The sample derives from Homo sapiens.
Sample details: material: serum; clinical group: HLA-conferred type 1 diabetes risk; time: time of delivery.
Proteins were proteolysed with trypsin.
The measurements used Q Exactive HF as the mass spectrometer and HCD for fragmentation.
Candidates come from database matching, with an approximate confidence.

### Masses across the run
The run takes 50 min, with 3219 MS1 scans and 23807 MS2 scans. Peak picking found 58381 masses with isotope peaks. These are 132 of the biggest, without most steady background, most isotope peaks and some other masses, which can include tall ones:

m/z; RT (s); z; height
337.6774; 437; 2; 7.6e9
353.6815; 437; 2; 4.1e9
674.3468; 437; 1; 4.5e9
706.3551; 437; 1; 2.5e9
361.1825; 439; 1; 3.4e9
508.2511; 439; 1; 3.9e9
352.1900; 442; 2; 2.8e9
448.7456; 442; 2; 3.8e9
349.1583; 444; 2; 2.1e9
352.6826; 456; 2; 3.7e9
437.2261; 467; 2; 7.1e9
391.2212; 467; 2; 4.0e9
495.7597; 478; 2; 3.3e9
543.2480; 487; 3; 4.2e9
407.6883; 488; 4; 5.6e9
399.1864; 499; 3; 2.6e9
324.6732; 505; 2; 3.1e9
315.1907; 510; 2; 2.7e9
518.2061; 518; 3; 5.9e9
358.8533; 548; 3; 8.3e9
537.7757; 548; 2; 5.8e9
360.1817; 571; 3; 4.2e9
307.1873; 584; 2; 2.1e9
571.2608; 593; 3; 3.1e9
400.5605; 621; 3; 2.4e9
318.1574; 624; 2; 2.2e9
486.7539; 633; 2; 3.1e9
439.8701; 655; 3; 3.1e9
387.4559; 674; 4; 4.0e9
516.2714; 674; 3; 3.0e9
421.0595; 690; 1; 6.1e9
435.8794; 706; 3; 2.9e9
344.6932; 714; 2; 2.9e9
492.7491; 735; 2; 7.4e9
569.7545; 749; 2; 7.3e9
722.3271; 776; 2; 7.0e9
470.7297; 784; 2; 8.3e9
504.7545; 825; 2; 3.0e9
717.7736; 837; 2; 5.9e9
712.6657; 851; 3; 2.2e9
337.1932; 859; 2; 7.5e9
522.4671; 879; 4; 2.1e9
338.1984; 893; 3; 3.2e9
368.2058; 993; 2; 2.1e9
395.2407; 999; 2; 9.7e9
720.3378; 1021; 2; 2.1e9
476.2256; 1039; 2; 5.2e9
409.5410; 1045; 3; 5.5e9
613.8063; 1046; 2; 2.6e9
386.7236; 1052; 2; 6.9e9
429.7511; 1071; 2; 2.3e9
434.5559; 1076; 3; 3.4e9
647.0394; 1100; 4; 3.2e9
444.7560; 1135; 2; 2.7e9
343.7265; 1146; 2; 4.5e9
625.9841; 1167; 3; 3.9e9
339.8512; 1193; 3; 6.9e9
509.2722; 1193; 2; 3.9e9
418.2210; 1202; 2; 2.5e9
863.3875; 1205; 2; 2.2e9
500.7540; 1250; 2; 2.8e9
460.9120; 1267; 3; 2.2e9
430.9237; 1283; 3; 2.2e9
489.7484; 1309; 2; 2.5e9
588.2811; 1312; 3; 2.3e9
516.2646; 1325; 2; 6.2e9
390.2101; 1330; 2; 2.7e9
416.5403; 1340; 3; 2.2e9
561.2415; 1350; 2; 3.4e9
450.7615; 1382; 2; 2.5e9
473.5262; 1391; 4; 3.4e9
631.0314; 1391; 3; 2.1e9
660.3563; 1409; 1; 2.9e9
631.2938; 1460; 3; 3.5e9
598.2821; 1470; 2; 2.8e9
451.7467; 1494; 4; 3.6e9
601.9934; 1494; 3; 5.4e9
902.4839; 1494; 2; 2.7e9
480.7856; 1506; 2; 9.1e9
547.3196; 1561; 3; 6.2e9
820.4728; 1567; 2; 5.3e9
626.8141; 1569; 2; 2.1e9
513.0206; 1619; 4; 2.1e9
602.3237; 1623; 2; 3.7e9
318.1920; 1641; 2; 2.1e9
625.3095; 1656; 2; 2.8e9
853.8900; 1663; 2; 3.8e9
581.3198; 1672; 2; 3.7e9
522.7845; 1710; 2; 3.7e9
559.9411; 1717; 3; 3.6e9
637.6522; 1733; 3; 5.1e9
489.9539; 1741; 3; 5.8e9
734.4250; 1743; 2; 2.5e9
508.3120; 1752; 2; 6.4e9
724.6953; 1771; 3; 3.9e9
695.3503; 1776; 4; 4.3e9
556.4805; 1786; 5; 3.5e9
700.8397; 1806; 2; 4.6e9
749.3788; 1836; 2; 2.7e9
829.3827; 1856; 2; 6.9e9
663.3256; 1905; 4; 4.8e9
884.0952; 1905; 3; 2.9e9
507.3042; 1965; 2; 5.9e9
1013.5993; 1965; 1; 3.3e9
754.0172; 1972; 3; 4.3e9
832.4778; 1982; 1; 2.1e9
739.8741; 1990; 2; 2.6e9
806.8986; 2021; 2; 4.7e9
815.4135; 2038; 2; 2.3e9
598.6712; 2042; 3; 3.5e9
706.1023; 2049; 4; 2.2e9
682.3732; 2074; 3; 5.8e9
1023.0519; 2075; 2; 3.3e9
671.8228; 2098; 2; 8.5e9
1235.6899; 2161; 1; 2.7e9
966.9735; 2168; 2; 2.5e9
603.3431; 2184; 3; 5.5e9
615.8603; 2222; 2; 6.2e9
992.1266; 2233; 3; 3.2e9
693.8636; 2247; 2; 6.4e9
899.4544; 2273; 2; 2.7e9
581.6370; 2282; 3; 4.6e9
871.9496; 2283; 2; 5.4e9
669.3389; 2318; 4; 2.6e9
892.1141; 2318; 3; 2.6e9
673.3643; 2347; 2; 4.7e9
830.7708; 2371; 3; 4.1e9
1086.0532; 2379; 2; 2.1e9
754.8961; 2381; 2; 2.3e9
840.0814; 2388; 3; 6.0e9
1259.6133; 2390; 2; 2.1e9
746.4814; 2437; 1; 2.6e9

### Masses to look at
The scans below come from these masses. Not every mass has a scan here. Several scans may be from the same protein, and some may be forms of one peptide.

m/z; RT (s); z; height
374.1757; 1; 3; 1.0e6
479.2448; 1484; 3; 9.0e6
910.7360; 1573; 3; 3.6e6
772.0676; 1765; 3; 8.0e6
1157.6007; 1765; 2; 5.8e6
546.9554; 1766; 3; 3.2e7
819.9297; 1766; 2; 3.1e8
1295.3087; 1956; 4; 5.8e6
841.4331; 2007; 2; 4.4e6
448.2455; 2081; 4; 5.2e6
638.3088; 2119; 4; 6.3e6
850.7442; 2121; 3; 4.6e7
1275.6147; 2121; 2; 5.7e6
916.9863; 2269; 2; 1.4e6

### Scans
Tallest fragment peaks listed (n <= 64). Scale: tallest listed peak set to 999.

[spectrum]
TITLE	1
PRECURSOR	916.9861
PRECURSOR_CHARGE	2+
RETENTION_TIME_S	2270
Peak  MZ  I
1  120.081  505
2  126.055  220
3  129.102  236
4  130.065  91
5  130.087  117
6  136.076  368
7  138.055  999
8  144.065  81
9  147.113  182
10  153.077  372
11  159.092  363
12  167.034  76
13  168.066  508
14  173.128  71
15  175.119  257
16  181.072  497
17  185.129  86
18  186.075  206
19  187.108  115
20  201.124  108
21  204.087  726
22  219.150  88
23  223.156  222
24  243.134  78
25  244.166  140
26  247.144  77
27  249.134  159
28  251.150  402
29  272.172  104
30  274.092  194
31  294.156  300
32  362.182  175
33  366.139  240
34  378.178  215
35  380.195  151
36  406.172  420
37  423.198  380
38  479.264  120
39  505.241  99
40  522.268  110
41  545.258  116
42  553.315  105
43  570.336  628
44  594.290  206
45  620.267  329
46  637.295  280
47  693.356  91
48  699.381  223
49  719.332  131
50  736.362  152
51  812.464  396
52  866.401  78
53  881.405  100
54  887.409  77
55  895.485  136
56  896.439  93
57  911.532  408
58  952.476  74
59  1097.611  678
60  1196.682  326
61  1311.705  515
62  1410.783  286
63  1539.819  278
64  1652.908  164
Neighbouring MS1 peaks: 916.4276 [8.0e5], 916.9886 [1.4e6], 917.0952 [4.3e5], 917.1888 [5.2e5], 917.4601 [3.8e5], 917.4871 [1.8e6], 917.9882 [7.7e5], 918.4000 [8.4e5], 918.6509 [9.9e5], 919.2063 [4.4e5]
Annotated peaks: 1097.611 -> y(9) | 570.336 -> y(5) | 1311.705 -> y(11) | 181.072 -> b(1) | 911.532 -> y(8) | 812.464 -> y(7) | 423.198 -> b(3) | 153.077 -> a(1) | 159.092 -> imm W | 1196.682 -> y(10) | 294.156 -> b(2) | 1410.783 -> y(12) | 637.295 -> b(5) | 1539.819 -> y(13) | 175.119 -> y(1) | 699.381 -> y(6) | 1652.908 -> y(14) | 736.362 -> b(6) | 522.268 -> b(4) | 553.315 -> y(5)-NH3 | 243.134 -> internal-LE
Call: [+43.0058]-HLEVDVWVIEPQGLR
Estimated confidence: good
Protein: Inter-alpha-trypsin inhibitor heavy chain H2 (ITIH2, P19823)

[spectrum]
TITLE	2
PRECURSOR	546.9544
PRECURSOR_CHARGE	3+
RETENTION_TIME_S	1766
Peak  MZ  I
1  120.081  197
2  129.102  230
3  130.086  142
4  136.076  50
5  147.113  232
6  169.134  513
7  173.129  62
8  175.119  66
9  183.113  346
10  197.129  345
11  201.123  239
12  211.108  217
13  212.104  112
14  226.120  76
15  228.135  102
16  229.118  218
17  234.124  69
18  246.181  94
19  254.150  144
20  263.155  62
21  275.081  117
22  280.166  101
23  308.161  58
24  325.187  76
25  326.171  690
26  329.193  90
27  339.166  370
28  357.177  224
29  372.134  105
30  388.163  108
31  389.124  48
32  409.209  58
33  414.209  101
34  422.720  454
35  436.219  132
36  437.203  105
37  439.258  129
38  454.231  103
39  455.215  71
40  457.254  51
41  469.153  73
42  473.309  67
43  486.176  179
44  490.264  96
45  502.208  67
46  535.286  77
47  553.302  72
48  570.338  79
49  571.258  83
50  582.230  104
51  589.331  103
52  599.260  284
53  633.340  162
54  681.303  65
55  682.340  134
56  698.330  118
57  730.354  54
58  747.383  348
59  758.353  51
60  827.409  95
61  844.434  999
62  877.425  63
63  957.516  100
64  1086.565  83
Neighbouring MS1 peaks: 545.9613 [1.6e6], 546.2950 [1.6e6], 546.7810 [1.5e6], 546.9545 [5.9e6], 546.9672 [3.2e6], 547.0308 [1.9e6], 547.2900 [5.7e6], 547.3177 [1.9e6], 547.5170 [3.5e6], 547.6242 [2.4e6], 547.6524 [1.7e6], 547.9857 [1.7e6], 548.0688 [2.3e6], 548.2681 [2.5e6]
Annotated peaks: 844.434 -> y(7) | 326.171 -> internal-PVE | 169.134 -> internal-PV-CO | 422.720 -> y(7)++ | 339.166 -> b(3)-H2O | 747.383 -> y(6) | 197.129 -> internal-PV | 599.260 -> internal-PNC[+57.0215]NL | 201.123 -> a(2) | 147.113 -> y(1) | 129.102 -> y(1)-H2O | 357.177 -> b(3) | 229.118 -> b(2) | 211.108 -> b(2)-H2O | 486.176 -> internal-PNC[+57.0215]N | 633.340 -> y(5) | 130.086 -> y(1)-NH3 | 682.340 -> b(6) | 436.219 -> b(4)-H2O | 439.258 -> internal-PVEL | 698.330 -> internal-PNC[+57.0215]NLV | 275.081 -> internal-NC[+57.0215] | 212.104 -> internal-PN | 388.163 -> internal-C[+57.0215]NL | 437.203 -> b(4)-NH3 | 372.134 -> internal-PNC[+57.0215] | 454.231 -> b(4) | 228.135 -> internal-VQ | 414.209 -> y(7)-NH3++ | 957.516 -> y(8) | 827.409 -> y(7)-NH3 | 246.181 -> y(2) | 1086.565 -> y(9) | 535.286 -> b(5)-H2O | 226.120 -> internal-QP | 325.187 -> internal-VQP | 553.302 -> b(5) | 473.309 -> y(4) | 502.208 -> internal-NC[+57.0215]NL | 308.161 -> internal-PVE-H2O | 730.354 -> y(6)-NH3 | 389.124 -> internal-NC[+57.0215]N
Call: EVQPVELPNC[+57.0215]NLVK
Estimated confidence: firm
Protein: Serum paraoxonase/arylesterase 1 (PON1, P27169)

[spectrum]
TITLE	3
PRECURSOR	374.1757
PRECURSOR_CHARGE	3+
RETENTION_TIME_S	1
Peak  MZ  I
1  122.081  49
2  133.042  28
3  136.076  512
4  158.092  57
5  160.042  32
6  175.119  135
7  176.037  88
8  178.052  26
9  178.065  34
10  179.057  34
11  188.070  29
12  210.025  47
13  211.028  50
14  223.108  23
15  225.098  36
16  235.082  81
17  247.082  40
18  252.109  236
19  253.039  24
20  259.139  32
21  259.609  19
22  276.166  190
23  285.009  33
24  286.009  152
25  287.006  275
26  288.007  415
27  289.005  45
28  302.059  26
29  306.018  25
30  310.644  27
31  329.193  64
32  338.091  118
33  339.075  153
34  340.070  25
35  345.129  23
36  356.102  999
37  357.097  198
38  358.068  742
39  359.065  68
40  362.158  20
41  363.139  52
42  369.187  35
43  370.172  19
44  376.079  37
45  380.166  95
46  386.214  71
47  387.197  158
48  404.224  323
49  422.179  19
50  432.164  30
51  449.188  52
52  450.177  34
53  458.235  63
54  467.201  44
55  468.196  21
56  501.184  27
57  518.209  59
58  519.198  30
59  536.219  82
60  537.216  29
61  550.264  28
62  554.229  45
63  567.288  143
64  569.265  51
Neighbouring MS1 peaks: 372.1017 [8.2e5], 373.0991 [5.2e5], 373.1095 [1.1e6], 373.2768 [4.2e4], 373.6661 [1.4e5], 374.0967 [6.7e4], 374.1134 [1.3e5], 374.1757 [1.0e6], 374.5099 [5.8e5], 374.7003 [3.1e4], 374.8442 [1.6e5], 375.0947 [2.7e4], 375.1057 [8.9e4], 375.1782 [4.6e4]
Annotated peaks: 136.076 -> imm Y | 404.224 -> y(3) | 252.109 -> b(2) | 276.166 -> y(2) | 387.197 -> y(3)-NH3 | 567.288 -> y(4) | 175.119 -> y(1) | 380.166 -> b(3) | 536.219 -> b(5)-H2O | 235.082 -> b(2)-NH3 | 386.214 -> y(3)-H2O | 158.092 -> y(1)-NH3 | 449.188 -> b(4)-H2O | 363.139 -> b(3)-NH3 | 554.229 -> b(5) | 467.201 -> b(4) | 225.098 -> b(4)-H2O++ | 259.139 -> y(2)-NH3 | 550.264 -> y(4)-NH3 | 362.158 -> b(3)-H2O
Call: NHQSSYQTR
Estimated confidence: firm
Protein: Serum paraoxonase/arylesterase 1 (PON1, P27169)

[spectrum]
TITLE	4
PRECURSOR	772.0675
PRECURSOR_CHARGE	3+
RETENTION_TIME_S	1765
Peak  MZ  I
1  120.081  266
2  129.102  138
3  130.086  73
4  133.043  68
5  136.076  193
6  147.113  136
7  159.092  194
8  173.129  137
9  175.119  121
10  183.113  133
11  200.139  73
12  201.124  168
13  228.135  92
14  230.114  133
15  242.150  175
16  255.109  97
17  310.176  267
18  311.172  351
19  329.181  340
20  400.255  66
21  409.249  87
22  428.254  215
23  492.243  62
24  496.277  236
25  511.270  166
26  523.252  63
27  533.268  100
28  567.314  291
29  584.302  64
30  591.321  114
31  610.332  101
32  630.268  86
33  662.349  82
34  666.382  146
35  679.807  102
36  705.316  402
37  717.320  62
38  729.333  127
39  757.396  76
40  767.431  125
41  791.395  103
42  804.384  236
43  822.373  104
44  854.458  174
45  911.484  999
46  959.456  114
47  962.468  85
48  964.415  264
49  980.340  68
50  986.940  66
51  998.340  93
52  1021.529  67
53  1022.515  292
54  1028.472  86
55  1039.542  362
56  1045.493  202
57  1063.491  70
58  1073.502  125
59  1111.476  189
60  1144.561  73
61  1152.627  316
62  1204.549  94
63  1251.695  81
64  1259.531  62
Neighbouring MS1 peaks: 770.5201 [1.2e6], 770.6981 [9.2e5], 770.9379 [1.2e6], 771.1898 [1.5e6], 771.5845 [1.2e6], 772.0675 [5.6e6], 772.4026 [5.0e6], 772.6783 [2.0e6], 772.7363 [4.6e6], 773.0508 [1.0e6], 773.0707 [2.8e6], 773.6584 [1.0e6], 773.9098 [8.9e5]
Annotated peaks: 911.484 -> y(9) | 1039.542 -> y(10) | 311.172 -> b(3)-H2O | 329.181 -> b(3) | 1152.627 -> y(11) | 1022.515 -> y(10)-NH3 | 567.314 -> y(5) | 310.176 -> y(2) | 496.277 -> y(4) | 428.254 -> b(4) | 1045.493 -> b(10)-H2O | 136.076 -> imm Y | 242.150 -> internal-LQ | 854.458 -> y(8) | 201.124 -> b(2) | 511.270 -> y(10)-H2O++ | 666.382 -> y(6) | 129.102 -> y(1)-H2O | 173.129 -> a(2) | 147.113 -> y(1) | 230.114 -> internal-TQ | 183.113 -> b(2)-H2O | 767.431 -> y(7) | 791.395 -> b(7) | 228.135 -> internal-QV | 409.249 -> y(3) | 962.468 -> b(9) | 662.349 -> b(6) | 1251.695 -> y(12) | 200.139 -> internal-QV-CO | 1144.561 -> b(11)-H2O | 130.086 -> y(1)-NH3 | 1021.529 -> y(10)-H2O | 400.255 -> a(4) | 492.243 -> internal-TQVY
Call: VTQVYAENGTVLQGSTVASVYK
Estimated confidence: firm
Protein: Serum paraoxonase/arylesterase 1 (PON1, P27169)

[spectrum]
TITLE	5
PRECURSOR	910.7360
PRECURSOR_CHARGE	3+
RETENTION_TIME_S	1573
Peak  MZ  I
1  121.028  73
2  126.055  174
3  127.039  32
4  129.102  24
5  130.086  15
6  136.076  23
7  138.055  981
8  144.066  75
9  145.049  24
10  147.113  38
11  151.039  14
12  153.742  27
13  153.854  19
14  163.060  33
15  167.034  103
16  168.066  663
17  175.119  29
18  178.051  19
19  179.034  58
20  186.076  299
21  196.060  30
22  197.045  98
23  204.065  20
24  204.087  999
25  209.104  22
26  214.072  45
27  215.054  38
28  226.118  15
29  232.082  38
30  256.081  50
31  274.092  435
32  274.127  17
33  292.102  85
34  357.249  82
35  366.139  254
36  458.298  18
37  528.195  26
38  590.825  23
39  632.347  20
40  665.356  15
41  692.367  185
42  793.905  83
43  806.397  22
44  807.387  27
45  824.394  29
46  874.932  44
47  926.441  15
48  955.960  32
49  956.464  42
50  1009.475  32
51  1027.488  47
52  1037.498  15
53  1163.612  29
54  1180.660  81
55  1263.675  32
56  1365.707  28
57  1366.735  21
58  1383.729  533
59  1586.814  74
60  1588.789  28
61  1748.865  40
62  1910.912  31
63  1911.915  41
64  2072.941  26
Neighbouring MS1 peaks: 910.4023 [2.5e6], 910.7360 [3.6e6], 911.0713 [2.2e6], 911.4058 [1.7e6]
Annotated peaks: 204.087 -> oxonium HexNAc | 138.055 -> oxonium HexNAc fragment | 168.066 -> oxonium HexNAc-2H2O | 1383.729 -> Y1 | 274.092 -> oxonium NeuAc-H2O | 186.076 -> oxonium HexNAc-H2O | 366.139 -> oxonium HexHexNAc | 692.367 -> Y1++ | 292.102 -> oxonium NeuAc | 793.905 -> Y2++ | 357.249 -> y(3) | 1180.660 -> Y0 | 144.066 -> oxonium HexNAc fragment | 1586.814 -> Y2 | 874.932 -> Y3++ | 956.464 -> Y4++ isotope | 1911.915 -> Y4 isotope | 1748.865 -> Y3 | 147.113 -> y(1) | 955.960 -> Y4++ | 1910.912 -> Y4 | 824.394 -> b(7) | 807.387 -> b(7)-NH3 | 528.195 -> oxonium Hex2HexNAc | 2072.941 -> Y5 | 129.102 -> y(1)-H2O | 590.825 -> Y0++ | 806.397 -> b(7)-H2O | 209.104 -> b(2) | 458.298 -> y(4) | 130.086 -> y(1)-NH3
Call: HAN[+1548.5448]WTLTPLK with an M+1 precursor
Estimated confidence: good
Protein: Serum paraoxonase/arylesterase 1 (PON1, P27169)

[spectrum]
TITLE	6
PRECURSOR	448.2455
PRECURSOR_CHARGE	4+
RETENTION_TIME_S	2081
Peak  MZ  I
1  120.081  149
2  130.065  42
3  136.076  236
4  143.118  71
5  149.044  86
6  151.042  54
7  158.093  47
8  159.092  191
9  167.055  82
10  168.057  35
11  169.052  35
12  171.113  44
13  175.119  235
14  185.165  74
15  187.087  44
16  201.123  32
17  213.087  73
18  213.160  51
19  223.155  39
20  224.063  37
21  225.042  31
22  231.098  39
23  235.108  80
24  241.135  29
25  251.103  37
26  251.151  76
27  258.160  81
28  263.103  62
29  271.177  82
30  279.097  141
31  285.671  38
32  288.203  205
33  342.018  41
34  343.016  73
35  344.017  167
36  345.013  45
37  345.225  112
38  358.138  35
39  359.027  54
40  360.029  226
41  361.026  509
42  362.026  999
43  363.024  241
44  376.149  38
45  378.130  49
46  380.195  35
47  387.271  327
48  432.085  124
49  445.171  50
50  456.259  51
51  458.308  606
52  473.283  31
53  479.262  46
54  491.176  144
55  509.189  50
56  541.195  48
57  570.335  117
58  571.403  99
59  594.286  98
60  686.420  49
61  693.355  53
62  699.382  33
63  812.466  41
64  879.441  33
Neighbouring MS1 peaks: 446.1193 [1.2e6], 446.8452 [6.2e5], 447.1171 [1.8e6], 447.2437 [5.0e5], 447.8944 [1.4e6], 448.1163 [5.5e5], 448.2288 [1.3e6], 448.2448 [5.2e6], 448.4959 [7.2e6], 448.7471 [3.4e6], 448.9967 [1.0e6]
Against scan 1, this peptide measures about 43.00 Da lighter. The peaks in common include that scan's y(1), y(5), y(6) and y(7). Moved by the same mass: scan 1's b(2) to 251.151, b(3) to 380.195, b(4) to 479.262, b(5) to 594.286, b(6) to 693.355.
Annotated peaks: 175.119 -> y(1) | 288.203 -> y(2) | 159.092 -> imm W | 570.335 -> y(5) | 345.225 -> y(3) | 594.286 -> b(5) | 271.177 -> y(2)-NH3 | 251.151 -> b(2) | 693.355 -> b(6) | 456.259 -> y(4)-NH3 | 158.093 -> y(1)-NH3 | 479.262 -> b(4) | 812.466 -> y(7) | 223.155 -> a(2) | 285.671 -> y(5)++ | 380.195 -> b(3) | 699.382 -> y(6) | 879.441 -> b(7) | 473.283 -> y(4)
Call: HLEVDVWVIEPQGLR
Estimated confidence: firm
Protein: Inter-alpha-trypsin inhibitor heavy chain H2 (ITIH2, P19823)

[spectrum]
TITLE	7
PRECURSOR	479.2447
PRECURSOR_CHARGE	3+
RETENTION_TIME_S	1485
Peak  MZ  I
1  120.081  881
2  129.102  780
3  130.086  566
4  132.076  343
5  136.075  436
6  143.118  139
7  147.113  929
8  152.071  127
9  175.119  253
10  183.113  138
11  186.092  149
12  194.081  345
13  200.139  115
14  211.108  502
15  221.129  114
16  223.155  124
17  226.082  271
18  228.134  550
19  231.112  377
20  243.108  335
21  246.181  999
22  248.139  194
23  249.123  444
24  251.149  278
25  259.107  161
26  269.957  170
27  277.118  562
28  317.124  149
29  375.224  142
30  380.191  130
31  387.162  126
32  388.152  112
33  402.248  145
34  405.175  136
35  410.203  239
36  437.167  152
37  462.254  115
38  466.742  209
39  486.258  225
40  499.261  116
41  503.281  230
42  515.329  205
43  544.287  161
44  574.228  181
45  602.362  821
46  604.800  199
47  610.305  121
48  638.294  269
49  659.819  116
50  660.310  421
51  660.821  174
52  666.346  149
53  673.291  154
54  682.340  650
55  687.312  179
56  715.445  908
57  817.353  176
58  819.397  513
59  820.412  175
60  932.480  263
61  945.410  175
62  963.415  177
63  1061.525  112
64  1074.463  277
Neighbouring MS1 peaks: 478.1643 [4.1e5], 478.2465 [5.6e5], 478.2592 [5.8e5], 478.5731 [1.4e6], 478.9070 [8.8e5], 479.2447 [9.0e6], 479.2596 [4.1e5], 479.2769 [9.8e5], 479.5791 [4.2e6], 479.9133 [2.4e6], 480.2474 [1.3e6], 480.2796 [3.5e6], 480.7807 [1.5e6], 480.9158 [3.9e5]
Annotated peaks: 246.181 -> y(2) | 147.113 -> y(1) | 120.081 -> imm F | 129.102 -> y(1)-H2O | 130.086 -> y(1)-NH3 | 277.118 -> internal-FE | 228.134 -> b(2) | 819.397 -> y(6) | 211.108 -> b(2)-NH3 | 249.123 -> internal-FE-CO | 136.075 -> imm Y | 660.310 -> y(10)-NH3++ | 932.480 -> y(7) | 410.203 -> y(6)++ | 503.281 -> y(4) | 486.258 -> y(4)-NH3 | 466.742 -> y(7)++ | 604.800 -> y(9)++ | 574.228 -> internal-H[+15.9949]YQE | 259.107 -> internal-FE-H2O | 666.346 -> y(5) | 317.124 -> internal-H[+15.9949]Y | 375.224 -> y(3) | 405.175 -> internal-QFE | 659.819 -> y(10)-H2O++ | 200.139 -> a(2)
Call: VQFELH[+15.9949]YQEVK
Estimated confidence: fair
Protein: Inter-alpha-trypsin inhibitor heavy chain H2 (ITIH2, P19823), if the peptide is right

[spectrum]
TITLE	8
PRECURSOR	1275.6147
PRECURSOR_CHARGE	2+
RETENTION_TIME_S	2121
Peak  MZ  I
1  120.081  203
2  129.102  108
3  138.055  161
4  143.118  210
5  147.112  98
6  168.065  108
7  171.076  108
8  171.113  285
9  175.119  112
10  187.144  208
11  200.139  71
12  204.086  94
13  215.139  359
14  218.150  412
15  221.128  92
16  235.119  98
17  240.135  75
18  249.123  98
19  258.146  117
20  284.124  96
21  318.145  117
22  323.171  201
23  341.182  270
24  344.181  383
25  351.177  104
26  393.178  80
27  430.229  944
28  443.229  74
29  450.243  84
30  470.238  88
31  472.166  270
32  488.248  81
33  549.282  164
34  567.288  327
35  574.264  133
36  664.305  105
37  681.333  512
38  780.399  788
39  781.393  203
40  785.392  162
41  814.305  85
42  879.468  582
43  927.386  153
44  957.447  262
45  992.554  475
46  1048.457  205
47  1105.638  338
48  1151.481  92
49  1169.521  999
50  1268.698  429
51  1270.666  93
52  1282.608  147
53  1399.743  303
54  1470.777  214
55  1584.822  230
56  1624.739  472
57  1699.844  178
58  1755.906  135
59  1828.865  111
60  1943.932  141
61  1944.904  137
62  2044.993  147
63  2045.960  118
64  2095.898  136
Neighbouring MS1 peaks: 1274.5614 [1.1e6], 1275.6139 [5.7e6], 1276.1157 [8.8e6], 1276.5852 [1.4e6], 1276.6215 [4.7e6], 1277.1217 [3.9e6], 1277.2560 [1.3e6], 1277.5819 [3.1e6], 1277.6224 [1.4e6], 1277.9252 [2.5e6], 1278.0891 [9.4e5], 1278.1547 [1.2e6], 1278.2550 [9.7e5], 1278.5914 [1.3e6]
Annotated peaks: 430.229 -> y(4) | 780.399 -> y(7) | 879.468 -> y(8) | 681.333 -> y(6) | 992.554 -> y(9) | 1268.698 -> y(11) | 218.150 -> y(2) | 1105.638 -> y(10) | 567.288 -> y(5) | 1399.743 -> y(12) | 171.113 -> b(2) | 341.182 -> b(4)-H2O | 1584.822 -> y(14) | 1470.777 -> y(13) | 143.118 -> a(2) | 120.081 -> imm F | 1699.844 -> y(15) | 549.282 -> y(5)-H2O | 1943.932 -> y(17) | 258.146 -> b(3) | 129.102 -> y(1)-H2O | 664.305 -> y(6)-NH3 | 351.177 -> internal-VNH | 235.119 -> internal-HP | 147.112 -> y(1) | 249.123 -> internal-TF | 284.124 -> internal-PDA | 221.128 -> internal-TF-CO | 1151.481 -> b(11) | 450.243 -> internal-VVNH | 488.248 -> b(5)-H2O | 240.135 -> b(3)-H2O | 200.139 -> y(2)-H2O
Call: GISTFTDEDNAMYLLVVNHPDAK
Estimated confidence: firm
Protein: Serum paraoxonase/arylesterase 1 (PON1, P27169)

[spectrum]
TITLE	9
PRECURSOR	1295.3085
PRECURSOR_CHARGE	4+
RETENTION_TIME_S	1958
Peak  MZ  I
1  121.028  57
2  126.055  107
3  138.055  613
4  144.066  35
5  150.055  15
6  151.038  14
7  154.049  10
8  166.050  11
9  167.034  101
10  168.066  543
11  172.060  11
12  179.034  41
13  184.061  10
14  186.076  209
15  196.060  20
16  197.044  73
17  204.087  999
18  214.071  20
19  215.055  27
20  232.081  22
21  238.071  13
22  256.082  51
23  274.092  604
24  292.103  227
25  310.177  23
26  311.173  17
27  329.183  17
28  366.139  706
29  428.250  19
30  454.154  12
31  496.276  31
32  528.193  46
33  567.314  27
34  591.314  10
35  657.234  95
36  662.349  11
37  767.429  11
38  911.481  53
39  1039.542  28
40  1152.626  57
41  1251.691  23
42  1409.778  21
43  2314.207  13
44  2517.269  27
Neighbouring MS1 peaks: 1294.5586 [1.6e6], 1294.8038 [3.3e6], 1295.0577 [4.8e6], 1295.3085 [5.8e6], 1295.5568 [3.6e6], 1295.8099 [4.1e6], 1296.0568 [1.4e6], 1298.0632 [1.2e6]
Annotated peaks: 204.087 -> oxonium HexNAc | 366.139 -> oxonium HexHexNAc | 138.055 -> oxonium HexNAc fragment | 168.066 -> oxonium HexNAc-2H2O | 186.076 -> oxonium HexNAc-H2O | 1152.626 -> y(11) | 911.481 -> y(9) | 528.193 -> oxonium Hex2HexNAc | 144.066 -> oxonium HexNAc fragment | 496.276 -> y(4) | 1039.542 -> y(10) | 567.314 -> y(5) | 2517.269 -> Y1 | 1251.691 -> y(12) | 310.177 -> y(2) | 428.250 -> b(4) | 329.183 -> b(3) | 311.173 -> b(3)-H2O | 2314.207 -> Y0 | 662.349 -> b(6) | 767.429 -> y(7) | 591.314 -> b(5)
Call: VTQVYAENGTVLQGSTVASVYK with an N-glycan of about 2864 Da, composition not settled
Estimated confidence: good
Protein: Serum paraoxonase/arylesterase 1 (PON1, P27169)

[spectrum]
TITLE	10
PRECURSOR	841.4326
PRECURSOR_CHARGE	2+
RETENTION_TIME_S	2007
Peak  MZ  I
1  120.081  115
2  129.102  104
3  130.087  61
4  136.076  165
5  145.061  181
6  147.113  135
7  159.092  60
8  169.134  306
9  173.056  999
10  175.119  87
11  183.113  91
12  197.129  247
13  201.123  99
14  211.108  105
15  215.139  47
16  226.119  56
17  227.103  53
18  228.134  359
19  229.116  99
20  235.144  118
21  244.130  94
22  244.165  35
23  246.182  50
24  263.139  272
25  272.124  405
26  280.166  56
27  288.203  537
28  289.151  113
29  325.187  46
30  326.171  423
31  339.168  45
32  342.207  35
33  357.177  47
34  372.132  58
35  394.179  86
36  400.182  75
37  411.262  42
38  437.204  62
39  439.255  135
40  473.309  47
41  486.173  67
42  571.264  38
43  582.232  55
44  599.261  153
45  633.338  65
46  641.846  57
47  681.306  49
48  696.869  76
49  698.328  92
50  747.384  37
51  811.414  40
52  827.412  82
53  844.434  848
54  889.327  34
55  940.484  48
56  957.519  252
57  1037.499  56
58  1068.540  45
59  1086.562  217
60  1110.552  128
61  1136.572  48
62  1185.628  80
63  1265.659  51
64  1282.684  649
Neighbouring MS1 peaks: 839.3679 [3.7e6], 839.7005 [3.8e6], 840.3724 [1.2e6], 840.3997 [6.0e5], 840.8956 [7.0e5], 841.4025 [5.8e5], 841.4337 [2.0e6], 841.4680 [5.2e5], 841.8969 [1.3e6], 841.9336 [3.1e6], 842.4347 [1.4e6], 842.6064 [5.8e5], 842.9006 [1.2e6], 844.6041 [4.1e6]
Relative to scan 2, the neutral mass is about 43.01 Da heavier. The peaks in common include that scan's y(1), y(2), y(4), y(5), y(6), y(7), y(8) and y(9). Shifted by that mass: that scan's b(2) to 272.124, b(3) to 400.182.
Annotated peaks: 173.056 -> b(1) | 844.434 -> y(7) | 1282.684 -> y(11) | 326.171 -> internal-PVE | 272.124 -> b(2) | 228.134 -> internal-VQ | 169.134 -> internal-PV-CO | 957.519 -> y(8) | 197.129 -> internal-PV | 1086.562 -> y(9) | 145.061 -> a(1) | 599.261 -> internal-PNC[+57.0215]NL | 439.255 -> internal-PVEL | 147.113 -> y(1) | 211.108 -> internal-VE-H2O | 129.102 -> y(1)-H2O | 229.116 -> internal-VE | 201.123 -> internal-VE-CO | 244.130 -> a(2) | 698.328 -> internal-PNC[+57.0215]NLV | 827.412 -> y(7)-NH3 | 1185.628 -> y(10) | 696.869 -> y(12)-H2O++ | 400.182 -> b(3) | 486.173 -> internal-PNC[+57.0215]N | 633.338 -> y(5) | 130.087 -> y(1)-NH3 | 372.132 -> internal-PNC[+57.0215] | 641.846 -> y(11)++ | 226.119 -> internal-QP | 1265.659 -> y(11)-NH3 | 246.182 -> y(2) | 940.484 -> y(8)-NH3 | 473.309 -> y(4) | 325.187 -> internal-VQP | 747.384 -> y(6)
Call: [+43.0058]-EVQPVELPNC[+57.0215]NLVK
Estimated confidence: good
Protein: Serum paraoxonase/arylesterase 1 (PON1, P27169)

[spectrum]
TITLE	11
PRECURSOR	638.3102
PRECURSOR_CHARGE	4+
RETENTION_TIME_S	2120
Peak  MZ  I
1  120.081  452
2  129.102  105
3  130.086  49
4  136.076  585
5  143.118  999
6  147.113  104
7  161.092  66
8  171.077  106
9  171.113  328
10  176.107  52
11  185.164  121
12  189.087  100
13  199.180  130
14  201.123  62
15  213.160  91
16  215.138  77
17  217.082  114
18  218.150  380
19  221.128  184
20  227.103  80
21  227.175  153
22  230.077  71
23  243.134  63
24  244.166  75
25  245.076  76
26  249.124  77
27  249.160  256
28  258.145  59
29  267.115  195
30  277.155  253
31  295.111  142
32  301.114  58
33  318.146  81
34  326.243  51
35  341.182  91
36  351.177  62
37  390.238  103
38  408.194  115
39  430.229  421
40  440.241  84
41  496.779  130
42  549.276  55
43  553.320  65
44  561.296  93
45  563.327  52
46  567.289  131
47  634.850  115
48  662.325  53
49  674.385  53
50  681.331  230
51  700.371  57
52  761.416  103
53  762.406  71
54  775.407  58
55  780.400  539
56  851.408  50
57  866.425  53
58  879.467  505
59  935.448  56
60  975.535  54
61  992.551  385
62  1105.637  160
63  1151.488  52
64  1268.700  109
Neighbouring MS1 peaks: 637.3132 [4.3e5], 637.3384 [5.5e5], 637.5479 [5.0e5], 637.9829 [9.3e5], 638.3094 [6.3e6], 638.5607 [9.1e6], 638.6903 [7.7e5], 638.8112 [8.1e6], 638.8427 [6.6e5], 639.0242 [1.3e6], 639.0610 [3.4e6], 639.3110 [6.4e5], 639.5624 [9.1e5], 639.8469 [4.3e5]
The same neutral mass as scan 8, at another charge and at about the same time. The peaks in common include scan 8's y(4), y(5), y(6), y(7), y(8), y(9), y(10) and y(11).
Annotated peaks: 143.118 -> a(2) | 136.076 -> imm Y | 780.400 -> y(7) | 879.467 -> y(8) | 120.081 -> imm F | 430.229 -> y(4) | 992.551 -> y(9) | 218.150 -> y(2) | 171.113 -> b(2) | 249.160 -> internal-YL-CO | 277.155 -> internal-YL | 681.331 -> y(6) | 267.115 -> internal-MY-CO | 221.128 -> internal-TF-CO | 1105.637 -> y(10) | 227.175 -> internal-LL | 295.111 -> internal-MY | 567.289 -> y(5) | 199.180 -> internal-LL-CO | 496.779 -> y(9)++ | 185.164 -> internal-LV-CO | 634.850 -> y(11)++ | 408.194 -> internal-MYL | 217.082 -> internal-TD | 1268.700 -> y(11) | 171.077 -> internal-ST-H2O | 129.102 -> y(1)-H2O | 147.113 -> y(1) | 390.238 -> internal-YLL | 189.087 -> internal-ST | 341.182 -> b(4)-H2O | 213.160 -> internal-LV | 440.241 -> y(8)++ | 249.124 -> internal-TF | 245.076 -> internal-DE | 230.077 -> internal-DN | 161.092 -> internal-ST-CO | 553.320 -> y(10)++ | 351.177 -> internal-VNH | 201.123 -> y(2)-NH3 | 258.145 -> b(3) | 301.114 -> internal-DNA | 700.371 -> y(12)++ | 549.276 -> y(5)-H2O | 1151.488 -> b(11) | 326.243 -> internal-LLV | 130.086 -> y(1)-NH3
Call: GISTFTDEDNAMYLLVVNHPDAK
Estimated confidence: firm
Protein: Serum paraoxonase/arylesterase 1 (PON1, P27169)

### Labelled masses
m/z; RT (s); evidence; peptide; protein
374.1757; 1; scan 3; NHQSSYQTR; PON1
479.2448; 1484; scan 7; VQFELH[+15.9949]YQEVK (uncertain); ITIH2, if the peptide is right
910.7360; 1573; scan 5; HAN[+1548.5448]WTLTPLK with an M+1 precursor; PON1
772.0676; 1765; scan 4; VTQVYAENGTVLQGSTVASVYK; PON1
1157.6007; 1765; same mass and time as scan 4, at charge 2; VTQVYAENGTVLQGSTVASVYK; PON1
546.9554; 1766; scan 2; EVQPVELPNC[+57.0215]NLVK; PON1
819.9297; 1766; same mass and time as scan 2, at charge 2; EVQPVELPNC[+57.0215]NLVK; PON1
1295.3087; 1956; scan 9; VTQVYAENGTVLQGSTVASVYK with an N-glycan of about 2864 Da, composition not settled; PON1
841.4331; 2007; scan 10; [+43.0058]-EVQPVELPNC[+57.0215]NLVK; PON1
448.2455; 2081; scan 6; HLEVDVWVIEPQGLR; ITIH2
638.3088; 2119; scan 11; GISTFTDEDNAMYLLVVNHPDAK; PON1
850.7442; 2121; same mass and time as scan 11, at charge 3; GISTFTDEDNAMYLLVVNHPDAK; PON1
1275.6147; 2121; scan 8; GISTFTDEDNAMYLLVVNHPDAK; PON1
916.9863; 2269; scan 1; [+43.0058]-HLEVDVWVIEPQGLR; ITIH2

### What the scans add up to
- Scans 2, 3, 4, 5, 8, 9, 10 and 11: 5 peptides of Serum paraoxonase/arylesterase 1 (PON1, P27169). These scans cover residues 19-27, 33-46, 116-138, 251-260 and 317-338 of its 355 residues.